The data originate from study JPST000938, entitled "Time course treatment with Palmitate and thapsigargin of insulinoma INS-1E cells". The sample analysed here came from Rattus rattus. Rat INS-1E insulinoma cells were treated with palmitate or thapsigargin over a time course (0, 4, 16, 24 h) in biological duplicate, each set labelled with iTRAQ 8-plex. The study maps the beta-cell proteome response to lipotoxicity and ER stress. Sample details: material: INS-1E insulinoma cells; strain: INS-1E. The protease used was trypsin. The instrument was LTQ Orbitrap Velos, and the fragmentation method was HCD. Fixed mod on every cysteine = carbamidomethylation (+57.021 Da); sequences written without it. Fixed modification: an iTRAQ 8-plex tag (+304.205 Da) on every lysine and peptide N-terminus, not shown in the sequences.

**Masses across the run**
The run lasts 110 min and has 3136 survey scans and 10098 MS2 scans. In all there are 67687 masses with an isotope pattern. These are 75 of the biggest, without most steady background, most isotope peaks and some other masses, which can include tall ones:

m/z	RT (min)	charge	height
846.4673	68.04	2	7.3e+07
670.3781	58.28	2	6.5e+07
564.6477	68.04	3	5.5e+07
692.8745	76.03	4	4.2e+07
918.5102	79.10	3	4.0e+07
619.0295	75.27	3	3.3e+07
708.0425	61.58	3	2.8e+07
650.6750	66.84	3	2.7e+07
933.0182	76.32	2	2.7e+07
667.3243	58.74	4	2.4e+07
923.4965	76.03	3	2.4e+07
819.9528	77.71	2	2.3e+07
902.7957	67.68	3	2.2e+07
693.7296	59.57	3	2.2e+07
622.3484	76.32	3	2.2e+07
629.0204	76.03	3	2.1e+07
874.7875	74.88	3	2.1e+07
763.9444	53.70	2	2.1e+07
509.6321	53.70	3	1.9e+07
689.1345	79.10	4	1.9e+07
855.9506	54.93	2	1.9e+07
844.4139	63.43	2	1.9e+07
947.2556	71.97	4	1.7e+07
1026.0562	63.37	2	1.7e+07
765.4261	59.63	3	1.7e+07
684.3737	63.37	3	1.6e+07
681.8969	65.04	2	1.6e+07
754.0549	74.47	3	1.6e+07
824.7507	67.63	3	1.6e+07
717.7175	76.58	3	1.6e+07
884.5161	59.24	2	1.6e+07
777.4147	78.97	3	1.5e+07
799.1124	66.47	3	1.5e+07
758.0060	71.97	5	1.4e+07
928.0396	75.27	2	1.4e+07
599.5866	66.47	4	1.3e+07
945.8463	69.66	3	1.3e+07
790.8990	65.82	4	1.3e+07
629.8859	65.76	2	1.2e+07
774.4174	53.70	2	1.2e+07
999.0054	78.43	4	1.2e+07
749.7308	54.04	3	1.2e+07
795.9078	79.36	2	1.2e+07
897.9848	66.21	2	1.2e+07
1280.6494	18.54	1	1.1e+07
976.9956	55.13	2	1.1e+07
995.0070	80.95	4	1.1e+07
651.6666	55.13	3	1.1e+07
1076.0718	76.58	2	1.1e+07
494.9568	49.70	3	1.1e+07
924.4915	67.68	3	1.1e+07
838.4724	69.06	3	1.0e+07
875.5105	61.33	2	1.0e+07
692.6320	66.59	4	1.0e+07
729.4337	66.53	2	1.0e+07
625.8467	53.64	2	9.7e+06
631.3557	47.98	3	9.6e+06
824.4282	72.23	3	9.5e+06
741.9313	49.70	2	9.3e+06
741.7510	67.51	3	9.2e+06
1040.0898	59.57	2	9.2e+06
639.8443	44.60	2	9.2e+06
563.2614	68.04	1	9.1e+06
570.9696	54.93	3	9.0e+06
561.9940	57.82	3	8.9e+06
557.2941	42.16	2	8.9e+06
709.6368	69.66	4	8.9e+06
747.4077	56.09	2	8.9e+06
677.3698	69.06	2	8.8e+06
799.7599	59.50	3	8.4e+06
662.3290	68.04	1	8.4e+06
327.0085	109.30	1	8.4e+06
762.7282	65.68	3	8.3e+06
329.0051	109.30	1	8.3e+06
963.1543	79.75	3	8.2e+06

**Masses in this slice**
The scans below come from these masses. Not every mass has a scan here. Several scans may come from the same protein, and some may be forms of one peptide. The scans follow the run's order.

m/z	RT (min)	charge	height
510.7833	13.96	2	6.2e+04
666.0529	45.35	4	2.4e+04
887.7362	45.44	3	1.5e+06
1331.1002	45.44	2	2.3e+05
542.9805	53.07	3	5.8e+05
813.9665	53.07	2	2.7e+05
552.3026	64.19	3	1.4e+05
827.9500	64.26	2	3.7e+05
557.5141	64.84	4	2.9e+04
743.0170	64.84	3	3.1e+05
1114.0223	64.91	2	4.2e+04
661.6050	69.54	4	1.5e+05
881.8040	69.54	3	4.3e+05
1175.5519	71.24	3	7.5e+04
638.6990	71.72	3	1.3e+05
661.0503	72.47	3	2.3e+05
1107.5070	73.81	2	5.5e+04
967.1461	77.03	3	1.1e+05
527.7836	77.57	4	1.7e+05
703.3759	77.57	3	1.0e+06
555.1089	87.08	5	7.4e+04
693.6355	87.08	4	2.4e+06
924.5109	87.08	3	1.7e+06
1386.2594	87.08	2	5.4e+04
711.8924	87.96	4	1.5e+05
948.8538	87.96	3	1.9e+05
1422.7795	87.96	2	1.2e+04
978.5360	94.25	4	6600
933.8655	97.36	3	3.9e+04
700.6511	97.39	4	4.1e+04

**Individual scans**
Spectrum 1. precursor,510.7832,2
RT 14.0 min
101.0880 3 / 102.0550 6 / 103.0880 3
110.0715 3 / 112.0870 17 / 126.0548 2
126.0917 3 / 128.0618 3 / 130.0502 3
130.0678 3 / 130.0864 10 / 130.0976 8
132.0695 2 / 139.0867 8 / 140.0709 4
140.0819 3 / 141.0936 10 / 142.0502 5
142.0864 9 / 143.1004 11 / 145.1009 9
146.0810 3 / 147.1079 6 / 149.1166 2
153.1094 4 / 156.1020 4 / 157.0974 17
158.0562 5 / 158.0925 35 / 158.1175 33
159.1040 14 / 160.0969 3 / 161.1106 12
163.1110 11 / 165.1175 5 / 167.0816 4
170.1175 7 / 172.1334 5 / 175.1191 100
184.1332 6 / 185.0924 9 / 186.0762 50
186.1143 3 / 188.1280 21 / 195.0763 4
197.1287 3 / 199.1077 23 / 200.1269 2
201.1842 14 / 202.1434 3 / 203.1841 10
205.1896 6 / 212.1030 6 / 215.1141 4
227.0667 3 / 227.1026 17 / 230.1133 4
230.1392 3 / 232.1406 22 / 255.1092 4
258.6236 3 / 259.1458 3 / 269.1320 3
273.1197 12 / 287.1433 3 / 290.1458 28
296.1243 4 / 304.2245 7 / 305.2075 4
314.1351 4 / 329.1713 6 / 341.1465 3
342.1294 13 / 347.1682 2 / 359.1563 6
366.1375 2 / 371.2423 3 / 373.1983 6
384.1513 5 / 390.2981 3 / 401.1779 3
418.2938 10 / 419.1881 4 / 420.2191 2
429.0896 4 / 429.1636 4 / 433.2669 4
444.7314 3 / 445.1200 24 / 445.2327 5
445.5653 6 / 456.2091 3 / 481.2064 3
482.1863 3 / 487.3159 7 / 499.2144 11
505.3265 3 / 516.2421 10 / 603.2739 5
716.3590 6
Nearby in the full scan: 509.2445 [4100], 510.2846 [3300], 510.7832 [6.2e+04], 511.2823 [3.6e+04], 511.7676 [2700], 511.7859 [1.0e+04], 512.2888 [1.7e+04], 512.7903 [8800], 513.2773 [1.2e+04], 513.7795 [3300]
Annotation: none
Top candidate: no confident match

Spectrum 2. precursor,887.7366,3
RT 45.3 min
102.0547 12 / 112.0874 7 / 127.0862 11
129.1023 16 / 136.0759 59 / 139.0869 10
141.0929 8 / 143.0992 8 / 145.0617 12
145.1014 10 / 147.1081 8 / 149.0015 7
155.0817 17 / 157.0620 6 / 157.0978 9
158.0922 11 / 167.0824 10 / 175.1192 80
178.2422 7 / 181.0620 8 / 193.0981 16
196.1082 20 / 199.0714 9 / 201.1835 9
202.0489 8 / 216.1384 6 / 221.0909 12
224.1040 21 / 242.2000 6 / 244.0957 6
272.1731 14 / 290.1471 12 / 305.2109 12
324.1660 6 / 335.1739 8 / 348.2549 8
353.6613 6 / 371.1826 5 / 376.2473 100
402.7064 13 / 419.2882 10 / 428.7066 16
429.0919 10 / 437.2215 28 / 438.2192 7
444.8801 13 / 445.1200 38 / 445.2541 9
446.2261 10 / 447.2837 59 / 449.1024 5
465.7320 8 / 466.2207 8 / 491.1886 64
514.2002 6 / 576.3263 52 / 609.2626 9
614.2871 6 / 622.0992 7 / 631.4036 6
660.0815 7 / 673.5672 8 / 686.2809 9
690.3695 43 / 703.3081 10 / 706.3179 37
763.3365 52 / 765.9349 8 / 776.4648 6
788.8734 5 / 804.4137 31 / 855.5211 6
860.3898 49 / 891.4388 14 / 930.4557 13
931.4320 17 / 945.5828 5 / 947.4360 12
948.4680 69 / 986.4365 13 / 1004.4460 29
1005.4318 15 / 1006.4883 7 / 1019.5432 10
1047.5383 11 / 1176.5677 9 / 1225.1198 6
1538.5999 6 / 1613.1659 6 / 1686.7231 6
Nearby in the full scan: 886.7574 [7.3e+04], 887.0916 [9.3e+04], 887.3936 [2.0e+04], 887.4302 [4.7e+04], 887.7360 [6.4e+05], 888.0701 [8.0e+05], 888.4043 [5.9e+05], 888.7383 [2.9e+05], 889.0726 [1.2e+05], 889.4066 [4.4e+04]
Annotation:
| m/z | ion |
|---|---|
| 376.2473 | b1 |
| 175.1192 | y1 |
| 948.4680 | b7 |
| 491.1886 | y3-NH3 |
| 136.0759 | immonium Y |
| 447.2837 | b2 |
| 763.3365 | y6 |
| 576.3263 | b3 |
| 860.3898 | y7 |
| 690.3695 | b4 |
| 706.3179 | y5 |
| 804.4137 | b5 |
| 1004.4460 | y9 |
| 931.4320 | b7-NH3 |
| 155.0817 | PG internal |
| 193.0981 | GY-CO internal |
| 129.1023 | GV-CO internal |
| 891.4388 | b6 |
| 930.4557 | b7-H2O |
| 986.4365 | y19²⁺ |
| 221.0909 | GY internal |
| 947.4360 | y8 |
| 102.0547 | immonium E |
| 290.1471 | y2 |
| 145.0617 | SG internal |
| 305.2109 | intact tag |
| 127.0862 | PG-CO internal |
| 1047.5383 | b8 |
| 158.0922 | y1-NH3 |
| 419.2882 | a2 |
| 1019.5432 | a8 |
| 686.2809 | PGPTW[Dioxidation]D internal |
| 1176.5677 | b9 |
| 157.0978 | GV internal |
| 609.2626 | y4 |
| 348.2549 | a1 |
| 112.0874 | immonium R-NH3 |
| 353.6613 | y5²⁺ |
| 244.0957 | EN internal |
Top candidate: AAENNSGVESSSGYGSPGPTW[Dioxidation]DR
Assignment confidence: 90%
From: ATP-dependent RNA helicase A (Dhx9, A0A8I6ABZ7, Rattus norvegicus)

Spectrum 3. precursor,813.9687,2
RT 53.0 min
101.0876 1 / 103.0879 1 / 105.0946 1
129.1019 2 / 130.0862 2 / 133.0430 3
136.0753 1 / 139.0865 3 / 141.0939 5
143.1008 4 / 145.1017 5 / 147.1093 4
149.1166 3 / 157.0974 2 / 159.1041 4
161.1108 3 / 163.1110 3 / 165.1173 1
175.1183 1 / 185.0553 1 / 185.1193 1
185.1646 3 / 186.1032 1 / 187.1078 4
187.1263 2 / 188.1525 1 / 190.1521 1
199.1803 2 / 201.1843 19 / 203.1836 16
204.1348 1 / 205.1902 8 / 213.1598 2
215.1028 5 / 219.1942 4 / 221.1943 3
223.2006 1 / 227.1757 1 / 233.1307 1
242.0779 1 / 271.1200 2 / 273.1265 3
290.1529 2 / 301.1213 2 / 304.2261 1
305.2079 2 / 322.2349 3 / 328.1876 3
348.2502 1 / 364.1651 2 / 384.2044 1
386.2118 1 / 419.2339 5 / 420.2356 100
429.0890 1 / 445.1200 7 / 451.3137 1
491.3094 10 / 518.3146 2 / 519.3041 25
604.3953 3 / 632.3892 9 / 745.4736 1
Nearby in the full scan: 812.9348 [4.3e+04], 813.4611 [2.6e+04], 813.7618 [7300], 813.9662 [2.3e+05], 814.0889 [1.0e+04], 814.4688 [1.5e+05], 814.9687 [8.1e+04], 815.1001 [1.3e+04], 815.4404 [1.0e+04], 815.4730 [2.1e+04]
Annotation:
| m/z | ion |
|---|---|
| 420.2356 | b1 |
| 519.3041 | b2 |
| 491.3094 | a2 |
| 632.3892 | b3 |
| 215.1028 | VD internal |
| 187.1078 | VD-CO internal |
| 604.3953 | a3 |
| 185.1646 | VI-CO internal |
| 328.1876 | IVD internal |
| 133.0430 | immonium C(cam) |
| 199.1803 | II-CO internal |
| 213.1598 | VI internal |
| 305.2079 | intact tag |
| 745.4736 | b4 |
| 227.1757 | II internal |
| 451.3137 | y1 |
Top candidate: DVIIVDCGK
Assignment confidence: 99%
From: Peptidyl-prolyl cis-trans isomerase B (Ppib, P24368, Rattus norvegicus)

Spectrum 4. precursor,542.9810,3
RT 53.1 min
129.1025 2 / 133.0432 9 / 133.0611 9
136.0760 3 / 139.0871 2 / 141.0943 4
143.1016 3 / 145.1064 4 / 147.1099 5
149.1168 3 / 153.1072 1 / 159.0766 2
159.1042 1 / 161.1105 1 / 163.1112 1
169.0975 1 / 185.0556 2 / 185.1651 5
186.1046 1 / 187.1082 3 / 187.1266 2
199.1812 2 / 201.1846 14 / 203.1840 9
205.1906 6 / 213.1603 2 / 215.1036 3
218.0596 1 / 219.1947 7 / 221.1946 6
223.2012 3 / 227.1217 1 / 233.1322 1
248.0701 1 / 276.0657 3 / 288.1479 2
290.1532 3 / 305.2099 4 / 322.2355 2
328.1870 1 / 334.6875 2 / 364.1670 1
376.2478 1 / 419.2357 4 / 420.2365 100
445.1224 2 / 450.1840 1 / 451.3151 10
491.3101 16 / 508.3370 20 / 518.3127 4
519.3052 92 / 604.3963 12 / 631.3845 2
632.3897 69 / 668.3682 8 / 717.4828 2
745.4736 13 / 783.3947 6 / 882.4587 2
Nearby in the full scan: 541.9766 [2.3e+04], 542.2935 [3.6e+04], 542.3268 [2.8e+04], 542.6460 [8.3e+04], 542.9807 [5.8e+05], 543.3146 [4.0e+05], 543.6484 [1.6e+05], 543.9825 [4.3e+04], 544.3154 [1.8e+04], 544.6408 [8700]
Same neutral mass as scan 3, at another charge and at about the same time. Shared peaks include scan 3's b1, b2, b3, b4 and y1.
Annotation:
| m/z | ion |
|---|---|
| 420.2365 | b1 |
| 519.3052 | b2 |
| 632.3897 | b3 |
| 508.3370 | y2 |
| 491.3101 | a2 |
| 745.4736 | b4 |
| 604.3963 | a3 |
| 451.3151 | y1 |
| 133.0432 | immonium C(cam) |
| 668.3682 | y3 |
| 783.3947 | y4 |
| 185.1651 | VI-CO internal |
| 305.2099 | intact tag |
| 187.1082 | VD-CO internal |
| 215.1036 | VD internal |
| 276.0657 | DC internal |
| 334.6875 | y3²⁺ |
| 213.1603 | VI internal |
| 717.4828 | a4 |
| 882.4587 | y5 |
| 328.1870 | IVD internal |
| 248.0701 | DC-CO internal |
| 218.0596 | CG internal |
Top candidate: DVIIVDCGK
Assignment confidence: 99%
From: Peptidyl-prolyl cis-trans isomerase B (Ppib, P24368, Rattus norvegicus)

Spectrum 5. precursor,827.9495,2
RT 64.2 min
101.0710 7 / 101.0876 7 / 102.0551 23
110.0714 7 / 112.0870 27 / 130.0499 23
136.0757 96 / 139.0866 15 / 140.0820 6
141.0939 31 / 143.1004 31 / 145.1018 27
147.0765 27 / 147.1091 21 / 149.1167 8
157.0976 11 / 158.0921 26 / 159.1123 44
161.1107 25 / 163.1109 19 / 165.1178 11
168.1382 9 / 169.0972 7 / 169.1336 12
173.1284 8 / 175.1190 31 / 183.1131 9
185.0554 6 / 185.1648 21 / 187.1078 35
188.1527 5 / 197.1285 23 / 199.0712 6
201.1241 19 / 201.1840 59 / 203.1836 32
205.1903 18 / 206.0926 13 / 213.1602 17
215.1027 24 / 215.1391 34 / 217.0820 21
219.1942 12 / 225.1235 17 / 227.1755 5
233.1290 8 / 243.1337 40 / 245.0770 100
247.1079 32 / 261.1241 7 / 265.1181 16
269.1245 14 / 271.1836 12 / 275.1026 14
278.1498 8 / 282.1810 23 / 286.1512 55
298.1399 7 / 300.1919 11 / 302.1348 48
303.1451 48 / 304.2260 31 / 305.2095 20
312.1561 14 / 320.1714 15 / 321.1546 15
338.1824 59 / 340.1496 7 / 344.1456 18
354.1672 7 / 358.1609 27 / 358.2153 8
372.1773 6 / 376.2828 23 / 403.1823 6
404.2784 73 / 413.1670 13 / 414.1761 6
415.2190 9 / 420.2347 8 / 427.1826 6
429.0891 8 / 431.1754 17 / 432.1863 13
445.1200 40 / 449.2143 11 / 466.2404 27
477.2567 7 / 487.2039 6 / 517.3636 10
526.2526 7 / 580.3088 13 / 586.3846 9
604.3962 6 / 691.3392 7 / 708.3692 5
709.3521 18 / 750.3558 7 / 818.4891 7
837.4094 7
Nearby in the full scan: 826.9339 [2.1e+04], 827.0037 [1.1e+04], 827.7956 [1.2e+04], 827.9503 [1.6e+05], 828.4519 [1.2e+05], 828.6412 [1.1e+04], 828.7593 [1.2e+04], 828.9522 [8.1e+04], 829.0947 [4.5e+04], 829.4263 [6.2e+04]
Annotation:
| m/z | ion |
|---|---|
| 136.0757 | immonium Y |
| 404.2784 | b1 |
| 286.1512 | y2-NH3 |
| 466.2404 | y3 |
| 112.0870 | immonium R-NH3 |
| 147.0765 | y1 |
| 376.2828 | a1 |
| 130.0499 | y1-NH3 |
| 102.0551 | immonium E |
| 305.2095 | intact tag |
| 449.2143 | y3-NH3 |
| 517.3636 | b2 |
| 586.3846 | b3-H2O |
| 101.0710 | immonium Q |
| 818.4891 | b5 |
| 691.3392 | y5-NH3 |
| 526.2526 | y8²⁺ |
| 837.4094 | y6 |
| 604.3962 | b3 |
| 708.3692 | y5 |
Top candidate: VISVDELEYRQ
Assignment confidence: 99%
From: Eukaryotic translation initiation factor 4E nuclear import factor 1 (Eif4enif1, A0A8I6A9M0, Rattus norvegicus)

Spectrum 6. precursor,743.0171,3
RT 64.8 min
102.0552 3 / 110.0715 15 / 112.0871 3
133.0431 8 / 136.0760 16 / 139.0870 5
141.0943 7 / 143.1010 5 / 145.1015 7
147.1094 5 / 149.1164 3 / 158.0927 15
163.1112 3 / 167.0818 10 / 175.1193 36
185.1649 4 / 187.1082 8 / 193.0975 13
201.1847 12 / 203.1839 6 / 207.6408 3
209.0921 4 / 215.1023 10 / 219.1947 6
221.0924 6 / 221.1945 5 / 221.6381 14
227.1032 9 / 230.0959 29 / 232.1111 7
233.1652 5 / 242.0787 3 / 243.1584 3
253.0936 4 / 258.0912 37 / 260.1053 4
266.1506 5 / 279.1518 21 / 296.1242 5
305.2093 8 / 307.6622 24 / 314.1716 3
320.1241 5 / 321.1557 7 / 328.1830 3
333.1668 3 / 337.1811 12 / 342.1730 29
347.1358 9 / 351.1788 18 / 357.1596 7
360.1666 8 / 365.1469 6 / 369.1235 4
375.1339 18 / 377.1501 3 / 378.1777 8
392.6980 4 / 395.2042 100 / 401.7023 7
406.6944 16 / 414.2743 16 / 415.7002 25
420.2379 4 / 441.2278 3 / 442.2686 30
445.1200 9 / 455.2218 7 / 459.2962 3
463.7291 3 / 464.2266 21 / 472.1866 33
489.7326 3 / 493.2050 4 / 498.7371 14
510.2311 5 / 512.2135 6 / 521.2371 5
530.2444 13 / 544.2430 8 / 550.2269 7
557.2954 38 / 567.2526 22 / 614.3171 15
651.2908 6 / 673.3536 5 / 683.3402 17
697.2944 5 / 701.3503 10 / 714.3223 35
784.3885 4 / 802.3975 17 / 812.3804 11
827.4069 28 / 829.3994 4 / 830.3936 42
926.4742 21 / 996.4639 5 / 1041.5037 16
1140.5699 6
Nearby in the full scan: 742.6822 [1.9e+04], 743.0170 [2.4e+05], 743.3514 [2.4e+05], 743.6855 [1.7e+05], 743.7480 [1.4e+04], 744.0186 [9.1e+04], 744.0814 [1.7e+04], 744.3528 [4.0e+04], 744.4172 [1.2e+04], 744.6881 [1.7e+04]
Annotation:
| m/z | ion |
|---|---|
| 395.2042 | y3 |
| 830.3936 | b5 |
| 557.2954 | b2 |
| 258.0912 | PC internal |
| 175.1193 | y1 |
| 714.3223 | y6 |
| 472.1866 | PCVD internal |
| 442.2686 | b1 |
| 230.0959 | PC-CO internal |
| 342.1730 | b4-H2O²⁺ |
| 827.4069 | y7 |
| 415.7002 | b5²⁺ |
| 307.6622 | b3²⁺ |
| 567.2526 | y5 |
| 464.2266 | b6²⁺ |
| 279.1518 | b2²⁺ |
| 926.4742 | y8 |
| 351.1788 | b4²⁺ |
| 375.1339 | CVD internal |
| 683.3402 | b4-H2O |
| 802.3975 | a5 |
| 1041.5037 | y9 |
| 414.2743 | a1 |
| 406.6944 | b5-H2O²⁺ |
| 136.0760 | immonium Y |
| 158.0927 | y1-NH3 |
| 110.0715 | immonium H |
| 614.3171 | b3 |
| 221.6381 | b1²⁺ |
| 193.0975 | GY-CO internal |
| 812.3804 | b5-H2O |
| 215.1023 | VD internal |
| 701.3503 | b4 |
| 227.1032 | EP internal |
| 378.1777 | y3-NH3 |
| 305.2093 | intact tag |
| 544.2430 | b7²⁺ |
| 133.0431 | immonium C(cam) |
| 187.1082 | VD-CO internal |
| 232.1111 | CV-CO internal |
| 455.2218 | b6-H2O²⁺ |
| 550.2269 | y5-NH3 |
| 357.1596 | PCV internal |
| 321.1557 | y2-NH3 |
| 651.2908 | b9²⁺ |
| 1140.5699 | y10 |
| 221.0924 | GY internal |
| 697.2944 | y6-NH3 |
| 673.3536 | a4 |
| 510.2311 | y4 |
| 320.1241 | FGD internal |
| 260.1053 | CV internal |
| 493.2050 | y4-NH3 |
| 209.0921 | EP-H2O internal |
| 102.0552 | immonium E |
| 328.1830 | DVL internal |
| 314.1716 | VDV internal |
| 112.0871 | immonium R-NH3 |
| 377.1501 | FGDG internal |
Top candidate: HDGSEPCVDVLFGDGYR
Assignment confidence: 99%
From: Large ribosomal subunit protein mL53 (Mrpl53, B2RYW4, Rattus norvegicus)

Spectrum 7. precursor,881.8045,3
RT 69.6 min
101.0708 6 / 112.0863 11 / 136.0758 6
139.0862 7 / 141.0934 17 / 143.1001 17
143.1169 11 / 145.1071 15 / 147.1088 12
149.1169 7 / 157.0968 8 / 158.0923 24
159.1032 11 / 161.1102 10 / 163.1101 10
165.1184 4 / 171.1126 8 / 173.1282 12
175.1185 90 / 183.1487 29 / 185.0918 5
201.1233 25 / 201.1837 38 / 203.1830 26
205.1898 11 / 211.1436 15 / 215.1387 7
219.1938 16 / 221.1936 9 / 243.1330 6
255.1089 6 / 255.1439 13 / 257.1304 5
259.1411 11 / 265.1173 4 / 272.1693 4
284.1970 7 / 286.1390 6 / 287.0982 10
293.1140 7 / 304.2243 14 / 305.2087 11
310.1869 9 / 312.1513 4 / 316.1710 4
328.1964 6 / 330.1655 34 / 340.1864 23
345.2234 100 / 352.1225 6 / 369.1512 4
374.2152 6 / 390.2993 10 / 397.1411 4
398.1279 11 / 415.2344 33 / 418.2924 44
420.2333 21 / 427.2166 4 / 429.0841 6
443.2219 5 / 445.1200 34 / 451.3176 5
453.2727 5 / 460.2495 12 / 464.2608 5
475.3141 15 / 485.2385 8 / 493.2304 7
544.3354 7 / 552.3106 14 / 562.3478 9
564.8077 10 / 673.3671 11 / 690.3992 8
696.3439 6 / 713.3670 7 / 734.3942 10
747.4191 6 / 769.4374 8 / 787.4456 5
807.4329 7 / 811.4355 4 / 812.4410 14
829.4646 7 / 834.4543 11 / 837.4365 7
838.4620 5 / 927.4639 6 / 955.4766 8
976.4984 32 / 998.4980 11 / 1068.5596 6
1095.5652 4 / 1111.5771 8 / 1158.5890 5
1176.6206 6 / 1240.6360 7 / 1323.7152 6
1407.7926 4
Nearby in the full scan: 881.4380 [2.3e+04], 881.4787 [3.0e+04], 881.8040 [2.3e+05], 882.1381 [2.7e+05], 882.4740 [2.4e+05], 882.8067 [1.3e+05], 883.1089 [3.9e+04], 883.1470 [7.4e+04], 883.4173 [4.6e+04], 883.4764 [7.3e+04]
Annotation:
| m/z | ion |
|---|---|
| 345.2234 | y3 |
| 175.1185 | y1 |
| 418.2924 | b1 |
| 415.2344 | y7²⁺ |
| 976.4984 | b8 |
| 183.1487 | PL-CO internal |
| 201.1233 | LS internal |
| 158.0923 | y1-NH3 |
| 340.1864 | PLE internal |
| 475.3141 | b2 |
| 211.1436 | PL internal |
| 812.4410 | y7-NH3 |
| 173.1282 | LS-CO internal |
| 460.2495 | y4 |
| 143.1169 | GL-CO internal |
| 998.4980 | y9-NH3 |
| 834.4543 | y15²⁺ |
| 112.0863 | immonium R-NH3 |
| 305.2087 | intact tag |
| 287.0982 | GGGD internal |
| 564.8077 | y10²⁺ |
| 734.3942 | y13²⁺ |
| 390.2993 | a1 |
| 562.3478 | b3 |
| 171.1126 | GL internal |
| 690.3992 | b4 |
| 485.2385 | DVNR internal |
| 157.0968 | SP-CO internal |
| 1111.5771 | y10-NH3 |
| 544.3354 | b3-H2O |
| 1240.6360 | y11-NH3 |
| 829.4646 | y7 |
| 713.3670 | y6-NH3 |
| 215.1387 | LE-CO internal |
| 328.1964 | y3-NH3 |
| 927.4639 | y8-NH3 |
| 1176.6206 | b10 |
| 243.1330 | LE internal |
| 747.4191 | b5 |
| 286.1390 | GDL internal |
| 101.0708 | immonium Q |
| 1158.5890 | b10-H2O |
| 185.0918 | SP internal |
| 453.2727 | PLEL internal |
| 443.2219 | y4-NH3 |
| 427.2166 | SPLE internal |
Top candidate: LGSQGGGDLSPLELADVNRDGLR
Assignment confidence: 99%
From: Protein FAM234B (Fam234b, D3ZWJ9, Rattus norvegicus)

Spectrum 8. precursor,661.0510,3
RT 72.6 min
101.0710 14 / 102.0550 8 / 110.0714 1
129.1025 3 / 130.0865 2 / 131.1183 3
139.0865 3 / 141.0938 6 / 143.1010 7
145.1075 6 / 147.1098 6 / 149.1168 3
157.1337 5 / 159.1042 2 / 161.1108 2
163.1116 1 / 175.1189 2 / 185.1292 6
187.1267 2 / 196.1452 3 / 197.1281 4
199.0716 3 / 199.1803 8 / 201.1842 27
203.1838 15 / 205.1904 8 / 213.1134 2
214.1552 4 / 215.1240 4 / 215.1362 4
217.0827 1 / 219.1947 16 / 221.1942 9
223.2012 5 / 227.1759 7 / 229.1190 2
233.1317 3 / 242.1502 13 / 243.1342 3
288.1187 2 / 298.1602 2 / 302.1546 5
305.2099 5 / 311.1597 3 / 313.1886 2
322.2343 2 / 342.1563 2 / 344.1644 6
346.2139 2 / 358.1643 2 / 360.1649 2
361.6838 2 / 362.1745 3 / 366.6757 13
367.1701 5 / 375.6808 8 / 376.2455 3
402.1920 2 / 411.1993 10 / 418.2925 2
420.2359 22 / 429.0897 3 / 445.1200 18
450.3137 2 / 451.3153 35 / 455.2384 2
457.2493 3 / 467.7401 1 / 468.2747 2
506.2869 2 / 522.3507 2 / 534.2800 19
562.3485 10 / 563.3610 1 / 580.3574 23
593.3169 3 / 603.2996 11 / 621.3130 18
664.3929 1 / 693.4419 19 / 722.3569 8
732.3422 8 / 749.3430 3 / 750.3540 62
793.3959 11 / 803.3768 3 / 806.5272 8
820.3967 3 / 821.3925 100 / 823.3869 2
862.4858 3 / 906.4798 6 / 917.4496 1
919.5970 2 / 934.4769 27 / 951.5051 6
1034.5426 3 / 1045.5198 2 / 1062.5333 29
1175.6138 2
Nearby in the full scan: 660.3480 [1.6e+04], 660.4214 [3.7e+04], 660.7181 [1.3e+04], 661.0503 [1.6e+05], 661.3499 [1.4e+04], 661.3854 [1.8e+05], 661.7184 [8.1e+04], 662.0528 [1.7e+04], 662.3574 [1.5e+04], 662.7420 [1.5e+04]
Annotation:
| m/z | ion |
|---|---|
| 821.3925 | b5 |
| 750.3540 | b4 |
| 451.3153 | y1 |
| 1062.5333 | b7 |
| 934.4769 | b6 |
| 580.3574 | y2 |
| 420.2359 | b1 |
| 693.4419 | y3 |
| 534.2800 | b2 |
| 621.3130 | b3 |
| 101.0710 | immonium Q |
| 242.1502 | LQ internal |
| 793.3959 | a5 |
| 603.2996 | b3-H2O |
| 562.3485 | y2-H2O |
| 732.3422 | b4-H2O |
| 102.0550 | immonium E |
| 199.1803 | IL-CO internal |
| 722.3569 | a4 |
| 806.5272 | y4 |
| 227.1759 | IL internal |
| 906.4798 | a6 |
| 185.1292 | AL internal |
| 305.2099 | intact tag |
| 157.1337 | AL-CO internal |
| 214.1552 | LQ-CO internal |
| 215.1362 | LE-CO internal |
| 199.0716 | SE-H2O internal |
| 803.3768 | b5-H2O |
| 1034.5426 | a7 |
| 593.3169 | a3 |
| 243.1342 | LE internal |
| 1175.6138 | b8 |
| 506.2869 | a2 |
| 288.1187 | SEA internal |
| 313.1886 | ALQ internal |
| 217.0827 | SE internal |
| 917.4496 | b6-NH3 |
| 563.3610 | y2-H2O isotope |
Top candidate: DNSEALQILLEK
Assignment confidence: 99%
From: Transient receptor potential cation channel subfamily A member 1 (Trpa1, Q6RI86, Rattus norvegicus)

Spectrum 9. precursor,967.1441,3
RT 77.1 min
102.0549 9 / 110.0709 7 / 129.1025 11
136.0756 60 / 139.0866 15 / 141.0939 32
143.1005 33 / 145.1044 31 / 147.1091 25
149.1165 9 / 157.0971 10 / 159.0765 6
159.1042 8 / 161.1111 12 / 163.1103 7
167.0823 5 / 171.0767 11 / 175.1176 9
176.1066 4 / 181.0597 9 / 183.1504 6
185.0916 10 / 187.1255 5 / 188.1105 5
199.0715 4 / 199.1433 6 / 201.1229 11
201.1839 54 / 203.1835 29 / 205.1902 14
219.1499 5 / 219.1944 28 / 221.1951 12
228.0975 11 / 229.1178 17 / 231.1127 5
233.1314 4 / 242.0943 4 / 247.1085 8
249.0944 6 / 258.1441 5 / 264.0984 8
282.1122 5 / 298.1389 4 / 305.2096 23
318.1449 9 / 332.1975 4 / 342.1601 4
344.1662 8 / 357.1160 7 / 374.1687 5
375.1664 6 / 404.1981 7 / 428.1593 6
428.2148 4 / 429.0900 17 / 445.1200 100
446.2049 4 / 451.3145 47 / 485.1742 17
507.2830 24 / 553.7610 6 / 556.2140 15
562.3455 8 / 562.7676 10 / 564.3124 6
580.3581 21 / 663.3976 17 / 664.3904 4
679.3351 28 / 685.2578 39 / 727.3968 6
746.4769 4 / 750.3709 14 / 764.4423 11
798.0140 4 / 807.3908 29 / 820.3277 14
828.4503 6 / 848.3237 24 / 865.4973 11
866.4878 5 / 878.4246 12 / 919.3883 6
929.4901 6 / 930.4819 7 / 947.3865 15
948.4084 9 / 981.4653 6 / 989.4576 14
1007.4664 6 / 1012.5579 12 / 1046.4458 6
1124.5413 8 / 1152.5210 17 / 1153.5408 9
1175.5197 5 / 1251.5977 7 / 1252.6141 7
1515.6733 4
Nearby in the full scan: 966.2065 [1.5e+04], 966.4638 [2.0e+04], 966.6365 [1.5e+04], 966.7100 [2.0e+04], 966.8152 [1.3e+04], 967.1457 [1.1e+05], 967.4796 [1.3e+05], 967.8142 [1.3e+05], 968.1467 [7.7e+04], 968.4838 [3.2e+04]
Annotation: none
Top candidate: no confident match

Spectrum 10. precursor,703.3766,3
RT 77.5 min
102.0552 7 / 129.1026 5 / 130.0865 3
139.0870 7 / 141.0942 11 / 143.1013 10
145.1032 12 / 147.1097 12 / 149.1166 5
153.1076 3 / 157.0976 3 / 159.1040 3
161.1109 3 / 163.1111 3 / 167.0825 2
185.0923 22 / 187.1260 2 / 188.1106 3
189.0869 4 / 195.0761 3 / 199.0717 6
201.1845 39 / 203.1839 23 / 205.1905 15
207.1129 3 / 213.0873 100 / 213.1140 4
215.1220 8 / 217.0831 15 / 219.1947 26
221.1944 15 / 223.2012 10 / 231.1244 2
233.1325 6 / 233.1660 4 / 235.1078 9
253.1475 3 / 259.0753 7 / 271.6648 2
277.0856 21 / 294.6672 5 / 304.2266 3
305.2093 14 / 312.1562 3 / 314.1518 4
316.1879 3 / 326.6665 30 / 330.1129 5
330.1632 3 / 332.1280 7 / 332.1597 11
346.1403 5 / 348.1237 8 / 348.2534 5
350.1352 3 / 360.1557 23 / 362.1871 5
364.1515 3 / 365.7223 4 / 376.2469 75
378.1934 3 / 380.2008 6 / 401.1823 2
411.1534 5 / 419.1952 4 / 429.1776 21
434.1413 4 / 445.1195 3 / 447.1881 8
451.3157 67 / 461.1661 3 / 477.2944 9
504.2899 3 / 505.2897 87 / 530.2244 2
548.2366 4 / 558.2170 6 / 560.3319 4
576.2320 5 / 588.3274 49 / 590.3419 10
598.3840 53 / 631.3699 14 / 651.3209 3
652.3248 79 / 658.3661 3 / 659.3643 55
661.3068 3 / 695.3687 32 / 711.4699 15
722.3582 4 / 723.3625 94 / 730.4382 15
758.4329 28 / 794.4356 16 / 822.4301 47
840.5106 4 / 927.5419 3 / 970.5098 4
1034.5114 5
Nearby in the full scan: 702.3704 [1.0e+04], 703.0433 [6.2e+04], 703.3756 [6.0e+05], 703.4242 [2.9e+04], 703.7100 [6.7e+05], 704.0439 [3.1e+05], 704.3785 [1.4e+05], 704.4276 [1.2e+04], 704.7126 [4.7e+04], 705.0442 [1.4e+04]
Annotation:
| m/z | ion |
|---|---|
| 723.3625 | b4 |
| 505.2897 | b2 |
| 652.3248 | b3 |
| 376.2469 | b1 |
| 451.3157 | y1 |
| 659.3643 | b4-CH4SO |
| 598.3840 | y2 |
| 588.3274 | b3-CH4SO |
| 822.4301 | b5 |
| 695.3687 | a4 |
| 758.4329 | b5-CH4SO |
| 360.1557 | PDF internal |
| 794.4356 | a5 |
| 711.4699 | y3 |
| 305.2093 | intact tag |
| 477.2944 | a2 |
| 447.1881 | EM[Oxidation]AV internal |
| 348.1237 | EM[Oxidation]A internal |
| 332.1280 | DFS-H2O internal |
| 102.0552 | immonium E |
| 576.2320 | PDFSE internal |
| 330.1129 | EM[Oxidation]A-H2O internal |
| 346.1403 | FSE-H2O internal |
| 348.2534 | a1 |
| 1034.5114 | b7 |
| 970.5098 | b7-CH4SO |
| 840.5106 | y4 |
| 350.1352 | DFS internal |
| 927.5419 | y5 |
| 330.1632 | SEL internal |
| 312.1562 | VPD internal |
| 364.1515 | FSE internal |
Top candidate: AEM[Oxidation]AVPDFSELFK
Assignment confidence: 99%
From: Endoplasmic reticulum transmembrane helix translocase (Atp13a1, A6KAB6, Rattus norvegicus)

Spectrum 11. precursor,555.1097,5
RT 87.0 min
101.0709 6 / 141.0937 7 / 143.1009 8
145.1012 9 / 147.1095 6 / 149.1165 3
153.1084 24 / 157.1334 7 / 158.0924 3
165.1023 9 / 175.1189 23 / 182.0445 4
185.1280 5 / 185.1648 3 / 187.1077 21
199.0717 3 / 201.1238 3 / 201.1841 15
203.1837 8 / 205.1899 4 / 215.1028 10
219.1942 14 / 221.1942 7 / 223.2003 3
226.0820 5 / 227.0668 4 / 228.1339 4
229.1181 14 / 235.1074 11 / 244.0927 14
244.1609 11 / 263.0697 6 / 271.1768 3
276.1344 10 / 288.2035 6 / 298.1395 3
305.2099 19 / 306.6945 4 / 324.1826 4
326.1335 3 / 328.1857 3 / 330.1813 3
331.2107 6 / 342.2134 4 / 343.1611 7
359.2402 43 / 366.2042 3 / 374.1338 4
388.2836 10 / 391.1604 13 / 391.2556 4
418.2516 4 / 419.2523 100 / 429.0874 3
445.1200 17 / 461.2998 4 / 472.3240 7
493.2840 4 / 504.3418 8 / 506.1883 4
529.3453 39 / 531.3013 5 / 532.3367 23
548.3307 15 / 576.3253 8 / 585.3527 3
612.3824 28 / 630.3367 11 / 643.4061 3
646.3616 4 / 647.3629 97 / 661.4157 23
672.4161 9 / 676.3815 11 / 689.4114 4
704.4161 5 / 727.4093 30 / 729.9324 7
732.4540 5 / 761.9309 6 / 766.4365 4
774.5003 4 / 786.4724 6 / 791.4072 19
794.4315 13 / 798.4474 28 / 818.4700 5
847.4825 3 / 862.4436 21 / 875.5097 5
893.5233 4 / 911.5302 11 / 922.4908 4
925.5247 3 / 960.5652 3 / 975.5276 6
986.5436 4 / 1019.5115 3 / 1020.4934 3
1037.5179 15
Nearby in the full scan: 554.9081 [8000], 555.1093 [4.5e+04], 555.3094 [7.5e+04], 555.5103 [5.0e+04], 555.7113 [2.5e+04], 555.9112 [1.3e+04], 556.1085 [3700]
Annotation:
| m/z | ion |
|---|---|
| 419.2523 | b1 |
| 647.3629 | b3 |
| 359.2402 | y3 |
| 529.3453 | y5 |
| 727.4093 | y7-CH4SO |
| 612.3824 | y6-CH4SO |
| 798.4474 | y8-CH4SO |
| 532.3367 | b2 |
| 661.4157 | LDK internal |
| 175.1189 | y1 |
| 187.1077 | DV-CO internal |
| 862.4436 | y8 |
| 305.2099 | intact tag |
| 791.4072 | y7 |
| 548.3307 | DK internal |
| 1037.5179 | b6 |
| 229.1181 | LD internal |
| 244.0927 | QD internal |
| 794.4315 | b4 |
| 391.1604 | DFQ internal |
| 630.3367 | b3-NH3 |
| 911.5302 | y9-CH4SO |
| 676.3815 | y6 |
| 276.1344 | FQ internal |
| 215.1028 | DV internal |
| 672.4161 | y10-CH4SO²⁺ |
| 504.3418 | a2 |
| 343.1611 | QDV internal |
| 157.1334 | LA-CO internal |
| 472.3240 | y4 |
| 729.9324 | y11-CH4SO²⁺ |
| 761.9309 | y11²⁺ |
| 101.0709 | immonium Q |
| 786.4724 | y12-CH4SO²⁺ |
| 975.5276 | y9 |
| 263.0697 | DM[Oxidation] internal |
| 288.2035 | y2 |
| 732.4540 | DKLA internal |
| 818.4700 | y12²⁺ |
| 704.4161 | y10²⁺ |
| 185.1280 | LA internal |
| 893.5233 | y14-CH4SO²⁺ |
| 766.4365 | a4 |
| 391.2556 | a1 |
| 342.2134 | y3-NH3 |
| 922.4908 | b5 |
| 506.1883 | DFQD internal |
| 774.5003 | LDKL internal |
| 271.1768 | y2-NH3 |
| 1019.5115 | b6-H2O |
| 330.1813 | y6-NH3²⁺ |
| 328.1857 | DVL internal |
| 1020.4934 | b6-NH3 |
| 201.1238 | LD-CO internal |
| 925.5247 | y14²⁺ |
| 158.0924 | y1-NH3 |
Top candidate: NLDFQDVLDKLADM[Oxidation]GIAIR
Assignment confidence: 99%
From: RNA-splicing ligase RtcB homolog (Rtcb, Q6AYT3, Rattus norvegicus)

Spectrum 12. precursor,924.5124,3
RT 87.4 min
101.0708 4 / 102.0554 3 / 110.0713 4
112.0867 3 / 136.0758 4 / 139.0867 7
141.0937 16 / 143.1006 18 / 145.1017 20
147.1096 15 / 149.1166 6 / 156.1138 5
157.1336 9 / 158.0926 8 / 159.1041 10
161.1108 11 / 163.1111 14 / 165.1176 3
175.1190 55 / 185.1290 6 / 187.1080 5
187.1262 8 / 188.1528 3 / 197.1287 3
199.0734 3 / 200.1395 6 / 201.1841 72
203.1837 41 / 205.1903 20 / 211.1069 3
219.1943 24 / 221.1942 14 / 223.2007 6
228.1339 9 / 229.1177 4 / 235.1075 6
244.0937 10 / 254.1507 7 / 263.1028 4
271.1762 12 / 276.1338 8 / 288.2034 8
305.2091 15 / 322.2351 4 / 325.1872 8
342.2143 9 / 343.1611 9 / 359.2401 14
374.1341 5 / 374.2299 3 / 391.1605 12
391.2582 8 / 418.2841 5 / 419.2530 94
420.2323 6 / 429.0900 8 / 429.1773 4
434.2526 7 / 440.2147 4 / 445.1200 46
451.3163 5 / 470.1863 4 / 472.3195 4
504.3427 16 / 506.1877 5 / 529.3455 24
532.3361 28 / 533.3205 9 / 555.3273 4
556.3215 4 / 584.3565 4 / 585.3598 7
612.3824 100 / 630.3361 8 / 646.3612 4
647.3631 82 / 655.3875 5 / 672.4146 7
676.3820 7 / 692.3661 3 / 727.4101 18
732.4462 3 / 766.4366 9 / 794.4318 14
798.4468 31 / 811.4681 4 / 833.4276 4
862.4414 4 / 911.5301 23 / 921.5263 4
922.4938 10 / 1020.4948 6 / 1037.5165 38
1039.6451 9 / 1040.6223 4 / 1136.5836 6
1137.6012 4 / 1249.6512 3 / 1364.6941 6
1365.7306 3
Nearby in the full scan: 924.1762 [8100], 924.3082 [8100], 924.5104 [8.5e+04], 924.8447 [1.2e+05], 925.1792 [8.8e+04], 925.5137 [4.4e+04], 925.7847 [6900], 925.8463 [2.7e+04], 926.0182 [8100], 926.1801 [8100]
Same neutral mass as scan 11, in a different charge state and at about the same time. Shared peaks include that scan's b6, y1, y2, y3, y4, y5, y6 and y8.
Annotation:
| m/z | ion |
|---|---|
| 612.3824 | y6-CH4SO |
| 419.2530 | b1 |
| 647.3631 | b3 |
| 175.1190 | y1 |
| 1037.5165 | b6 |
| 798.4468 | y8-CH4SO |
| 532.3361 | b2 |
| 529.3455 | y5 |
| 911.5301 | y9-CH4SO |
| 727.4101 | y7-CH4SO |
| 504.3427 | a2 |
| 305.2091 | intact tag |
| 794.4318 | b4 |
| 359.2401 | y3 |
| 391.1605 | DFQ internal |
| 271.1762 | y2-NH3 |
| 922.4938 | b5 |
| 342.2143 | y3-NH3 |
| 343.1611 | QDV internal |
| 766.4366 | a4 |
| 158.0926 | y1-NH3 |
| 288.2034 | y2 |
| 391.2582 | a1 |
| 630.3361 | b3-NH3 |
| 676.3820 | y6 |
| 1136.5836 | b7 |
| 1020.4948 | b6-NH3 |
| 1364.6941 | b9 |
| 506.1877 | DFQD internal |
| 472.3195 | y4 |
| 101.0708 | immonium Q |
| 862.4414 | y8 |
| 1137.6012 | b7 isotope |
| 732.4462 | DKLA internal |
| 1249.6512 | b8 |
| 112.0867 | immonium R-NH3 |
Top candidate: NLDFQDVLDKLADM[Oxidation]GIAIR
Assignment confidence: 99%
From: RNA-splicing ligase RtcB homolog (Rtcb, Q6AYT3, Rattus norvegicus)

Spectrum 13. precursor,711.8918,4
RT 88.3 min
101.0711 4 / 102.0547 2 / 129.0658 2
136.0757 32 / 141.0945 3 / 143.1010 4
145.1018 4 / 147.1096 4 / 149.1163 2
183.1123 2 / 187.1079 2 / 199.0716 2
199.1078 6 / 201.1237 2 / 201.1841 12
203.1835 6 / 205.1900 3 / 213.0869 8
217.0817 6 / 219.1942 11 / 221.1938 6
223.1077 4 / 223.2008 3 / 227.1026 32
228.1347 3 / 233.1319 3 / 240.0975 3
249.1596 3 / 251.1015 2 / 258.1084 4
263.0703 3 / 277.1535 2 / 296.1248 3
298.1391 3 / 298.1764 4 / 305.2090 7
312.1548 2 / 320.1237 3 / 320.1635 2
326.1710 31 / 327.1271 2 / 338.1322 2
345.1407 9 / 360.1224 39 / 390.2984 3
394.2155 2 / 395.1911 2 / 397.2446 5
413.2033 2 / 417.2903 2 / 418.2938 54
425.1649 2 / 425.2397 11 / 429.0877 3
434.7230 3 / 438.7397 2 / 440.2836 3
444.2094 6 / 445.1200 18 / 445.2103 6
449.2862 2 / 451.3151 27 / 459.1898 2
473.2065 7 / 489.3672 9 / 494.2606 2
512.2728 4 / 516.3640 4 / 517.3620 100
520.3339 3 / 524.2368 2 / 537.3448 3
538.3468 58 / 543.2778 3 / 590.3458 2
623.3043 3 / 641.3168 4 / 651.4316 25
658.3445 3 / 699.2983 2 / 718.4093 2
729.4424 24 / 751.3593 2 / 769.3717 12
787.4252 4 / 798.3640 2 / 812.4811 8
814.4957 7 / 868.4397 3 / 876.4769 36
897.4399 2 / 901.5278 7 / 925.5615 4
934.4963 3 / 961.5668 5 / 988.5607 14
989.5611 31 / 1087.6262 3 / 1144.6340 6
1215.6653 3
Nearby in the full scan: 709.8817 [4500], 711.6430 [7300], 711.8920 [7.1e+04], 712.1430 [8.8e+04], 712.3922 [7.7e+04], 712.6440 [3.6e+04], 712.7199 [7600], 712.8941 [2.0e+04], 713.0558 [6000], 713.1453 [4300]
Annotation:
| m/z | ion |
|---|---|
| 517.3620 | b2 |
| 538.3468 | y2 |
| 418.2938 | b1 |
| 360.1224 | PDM[Oxidation] internal |
| 876.4769 | b5 |
| 227.1026 | PE internal |
| 136.0757 | immonium Y |
| 326.1710 | PEV internal |
| 989.5611 | b6 |
| 451.3151 | y1 |
| 651.4316 | y3 |
| 729.4424 | b4 |
| 988.5607 | y6 |
| 425.2397 | PEVV internal |
| 489.3672 | a2 |
| 345.1407 | SEQ internal |
| 213.0869 | PD internal |
| 812.4811 | b5-CH4SO |
| 814.4957 | y4 |
| 901.5278 | y5 |
| 305.2090 | intact tag |
| 473.2065 | PDM[Oxidation]I internal |
| 199.1078 | PE-CO internal |
| 444.2094 | VSEQ internal |
| 217.0817 | SE internal |
| 961.5668 | a6 |
| 925.5615 | b6-CH4SO |
| 223.1077 | SY-CO internal |
| 641.3168 | PEVVSE internal |
| 258.1084 | EQ internal |
| 512.2728 | PEVVS internal |
| 101.0711 | immonium Q |
| 390.2984 | a1 |
| 1087.6262 | y7 |
| 1215.6653 | b8 |
| 249.1596 | YL-CO internal |
| 320.1237 | SSY-H2O internal |
| 240.0975 | EQ-H2O internal |
| 520.3339 | y2-H2O |
| 228.1347 | QV internal |
| 263.0703 | DM[Oxidation] internal |
| 459.1898 | VPDM[Oxidation] internal |
| 699.2983 | PDM[Oxidation]IPE internal |
| 201.1237 | LS internal |
| 312.1548 | VPD internal |
| 183.1123 | LS-H2O internal |
| 338.1322 | SSY internal |
| 251.1015 | SY internal |
| 102.0547 | immonium E |
| 187.1079 | VS internal |
| 199.0716 | SE-H2O internal |
| 277.1535 | YL internal |
| 327.1271 | SEQ-H2O internal |
Top candidate: LVPDM[Oxidation]IPEVVSEQVSSYLSK
Assignment confidence: 99%
From: Cytosolic non-specific dipeptidase (Cndp2, Q6Q0N1, Rattus norvegicus)

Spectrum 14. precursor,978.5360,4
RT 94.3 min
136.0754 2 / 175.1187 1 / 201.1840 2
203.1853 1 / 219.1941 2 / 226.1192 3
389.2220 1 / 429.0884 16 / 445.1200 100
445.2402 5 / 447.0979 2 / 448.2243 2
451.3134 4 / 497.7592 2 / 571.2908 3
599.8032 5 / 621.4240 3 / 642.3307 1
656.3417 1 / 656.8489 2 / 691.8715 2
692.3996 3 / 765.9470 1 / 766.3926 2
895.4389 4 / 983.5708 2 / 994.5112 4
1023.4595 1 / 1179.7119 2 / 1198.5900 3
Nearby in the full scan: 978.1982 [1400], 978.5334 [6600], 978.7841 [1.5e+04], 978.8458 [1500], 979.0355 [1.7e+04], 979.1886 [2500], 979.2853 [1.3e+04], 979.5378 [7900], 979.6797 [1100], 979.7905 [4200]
Annotation:
| m/z | ion |
|---|---|
| 895.4389 | b5 |
| 451.3134 | y1 |
| 994.5112 | b6 |
| 621.4240 | y3 |
| 1198.5900 | b8 |
| 1179.7119 | y9 |
| 766.3926 | b4 |
| 983.5708 | y7 |
| 136.0754 | immonium Y |
Top candidate: DAFQEVFGLAVVVGEAGQSNIAPQPVGYAAGLK
Assignment confidence: 90%
From: Protein PRRC1 (Prrc1, Q3T1I4, Rattus norvegicus)

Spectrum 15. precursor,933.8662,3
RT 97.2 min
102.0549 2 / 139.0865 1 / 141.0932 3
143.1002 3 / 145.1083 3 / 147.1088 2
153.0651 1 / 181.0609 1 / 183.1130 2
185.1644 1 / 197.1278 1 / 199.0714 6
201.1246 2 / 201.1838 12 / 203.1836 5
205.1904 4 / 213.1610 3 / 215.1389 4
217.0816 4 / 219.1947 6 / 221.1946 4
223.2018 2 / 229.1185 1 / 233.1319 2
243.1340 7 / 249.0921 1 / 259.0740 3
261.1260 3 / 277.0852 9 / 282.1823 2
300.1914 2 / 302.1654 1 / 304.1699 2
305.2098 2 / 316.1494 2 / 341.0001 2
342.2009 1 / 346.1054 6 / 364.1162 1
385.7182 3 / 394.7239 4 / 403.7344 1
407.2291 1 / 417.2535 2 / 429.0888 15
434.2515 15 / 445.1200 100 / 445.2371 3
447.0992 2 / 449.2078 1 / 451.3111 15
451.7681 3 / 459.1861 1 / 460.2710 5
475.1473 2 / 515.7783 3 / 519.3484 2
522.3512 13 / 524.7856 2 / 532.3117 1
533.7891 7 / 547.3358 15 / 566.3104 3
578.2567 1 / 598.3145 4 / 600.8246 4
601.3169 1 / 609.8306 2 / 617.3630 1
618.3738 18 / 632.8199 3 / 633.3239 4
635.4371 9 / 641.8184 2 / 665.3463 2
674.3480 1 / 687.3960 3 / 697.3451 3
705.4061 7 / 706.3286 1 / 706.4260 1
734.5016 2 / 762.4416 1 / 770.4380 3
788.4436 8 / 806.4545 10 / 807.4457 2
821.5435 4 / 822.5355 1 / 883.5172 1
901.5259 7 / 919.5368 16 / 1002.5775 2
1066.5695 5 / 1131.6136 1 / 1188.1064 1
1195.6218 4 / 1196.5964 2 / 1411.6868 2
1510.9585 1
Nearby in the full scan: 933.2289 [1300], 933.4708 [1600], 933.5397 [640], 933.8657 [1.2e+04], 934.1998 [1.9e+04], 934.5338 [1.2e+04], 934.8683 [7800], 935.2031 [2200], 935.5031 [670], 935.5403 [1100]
Annotation:
| m/z | ion |
|---|---|
| 618.3738 | b3 |
| 919.5368 | b6 |
| 434.2515 | b1 |
| 451.3111 | y1 |
| 547.3358 | b2 |
| 522.3512 | y2 |
| 806.4545 | b5 |
| 635.4371 | y3 |
| 788.4436 | b5-H2O |
| 901.5259 | b6-H2O |
| 705.4061 | b4 |
| 346.1054 | M[Oxidation]ES-H2O internal |
| 1066.5695 | b7 |
| 1195.6218 | b8 |
| 821.5435 | y5 |
| 687.3960 | b4-H2O |
| 734.5016 | y4 |
| 807.4457 | b5 isotope |
| 102.0549 | immonium E |
| 316.1494 | SEV internal |
| 1002.5775 | b7-CH4SO |
| 519.3484 | a2 |
| 1411.6868 | b10 |
| 282.1823 | LSV-H2O internal |
| 305.2098 | intact tag |
| 300.1914 | LSV internal |
| 449.2078 | STLM[Oxidation] internal |
| 822.5355 | y5 isotope |
| 1131.6136 | b8-CH4SO |
| 364.1162 | M[Oxidation]ES internal |
| 342.2009 | EVL internal |
| 302.1654 | STL internal |
Top candidate: EIASTLM[Oxidation]ESEVLEILSVLAK
Assignment confidence: 99%
From: Protein unc-45 homolog A (Unc45a, Q32PZ3, Rattus norvegicus)

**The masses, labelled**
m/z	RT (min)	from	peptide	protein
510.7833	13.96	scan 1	unlabelled	-
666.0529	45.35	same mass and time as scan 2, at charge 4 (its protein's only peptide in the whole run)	AAENNSGVESSSGYGSPGPTW[Dioxidation]DR	Dhx9 (rests on one peptide)
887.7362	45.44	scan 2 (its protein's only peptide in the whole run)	AAENNSGVESSSGYGSPGPTW[Dioxidation]DR	Dhx9 (rests on one peptide)
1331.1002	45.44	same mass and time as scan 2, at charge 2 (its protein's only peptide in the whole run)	AAENNSGVESSSGYGSPGPTW[Dioxidation]DR	Dhx9 (rests on one peptide)
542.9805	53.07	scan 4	DVIIVDCGK	Ppib
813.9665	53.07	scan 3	DVIIVDCGK	Ppib
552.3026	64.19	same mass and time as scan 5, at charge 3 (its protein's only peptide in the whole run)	VISVDELEYRQ	Eif4enif1 (rests on one peptide)
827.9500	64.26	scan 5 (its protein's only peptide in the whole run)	VISVDELEYRQ	Eif4enif1 (rests on one peptide)
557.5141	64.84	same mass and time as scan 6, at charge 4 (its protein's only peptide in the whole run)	HDGSEPCVDVLFGDGYR	Mrpl53 (rests on one peptide)
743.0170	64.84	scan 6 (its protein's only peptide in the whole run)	HDGSEPCVDVLFGDGYR	Mrpl53 (rests on one peptide)
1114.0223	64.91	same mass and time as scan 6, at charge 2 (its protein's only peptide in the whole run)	HDGSEPCVDVLFGDGYR	Mrpl53 (rests on one peptide)
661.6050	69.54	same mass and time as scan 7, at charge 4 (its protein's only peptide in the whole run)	LGSQGGGDLSPLELADVNRDGLR	Fam234b (rests on one peptide)
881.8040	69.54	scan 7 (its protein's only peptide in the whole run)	LGSQGGGDLSPLELADVNRDGLR	Fam234b (rests on one peptide)
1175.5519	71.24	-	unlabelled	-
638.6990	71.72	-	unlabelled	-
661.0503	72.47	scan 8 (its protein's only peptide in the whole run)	DNSEALQILLEK	Trpa1 (rests on one peptide)
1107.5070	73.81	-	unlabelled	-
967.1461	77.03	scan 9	unlabelled	-
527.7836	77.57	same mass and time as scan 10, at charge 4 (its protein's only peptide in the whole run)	AEM[Oxidation]AVPDFSELFK	Atp13a1 (rests on one peptide)
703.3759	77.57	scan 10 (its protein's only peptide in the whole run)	AEM[Oxidation]AVPDFSELFK	Atp13a1 (rests on one peptide)
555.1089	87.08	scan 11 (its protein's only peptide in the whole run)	NLDFQDVLDKLADM[Oxidation]GIAIR	Rtcb (rests on one peptide)
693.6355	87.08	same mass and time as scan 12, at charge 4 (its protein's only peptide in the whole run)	NLDFQDVLDKLADM[Oxidation]GIAIR	Rtcb (rests on one peptide)
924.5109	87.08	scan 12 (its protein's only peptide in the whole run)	NLDFQDVLDKLADM[Oxidation]GIAIR	Rtcb (rests on one peptide)
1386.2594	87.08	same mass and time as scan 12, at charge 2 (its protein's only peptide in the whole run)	NLDFQDVLDKLADM[Oxidation]GIAIR	Rtcb (rests on one peptide)
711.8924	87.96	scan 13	LVPDM[Oxidation]IPEVVSEQVSSYLSK	Cndp2
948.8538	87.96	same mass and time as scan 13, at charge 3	LVPDM[Oxidation]IPEVVSEQVSSYLSK	Cndp2
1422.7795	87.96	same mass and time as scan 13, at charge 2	LVPDM[Oxidation]IPEVVSEQVSSYLSK	Cndp2
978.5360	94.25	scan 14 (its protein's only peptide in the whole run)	DAFQEVFGLAVVVGEAGQSNIAPQPVGYAAGLK	Prrc1 (rests on one peptide)
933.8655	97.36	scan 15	EIASTLM[Oxidation]ESEVLEILSVLAK	Unc45a
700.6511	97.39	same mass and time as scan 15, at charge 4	EIASTLM[Oxidation]ESEVLEILSVLAK	Unc45a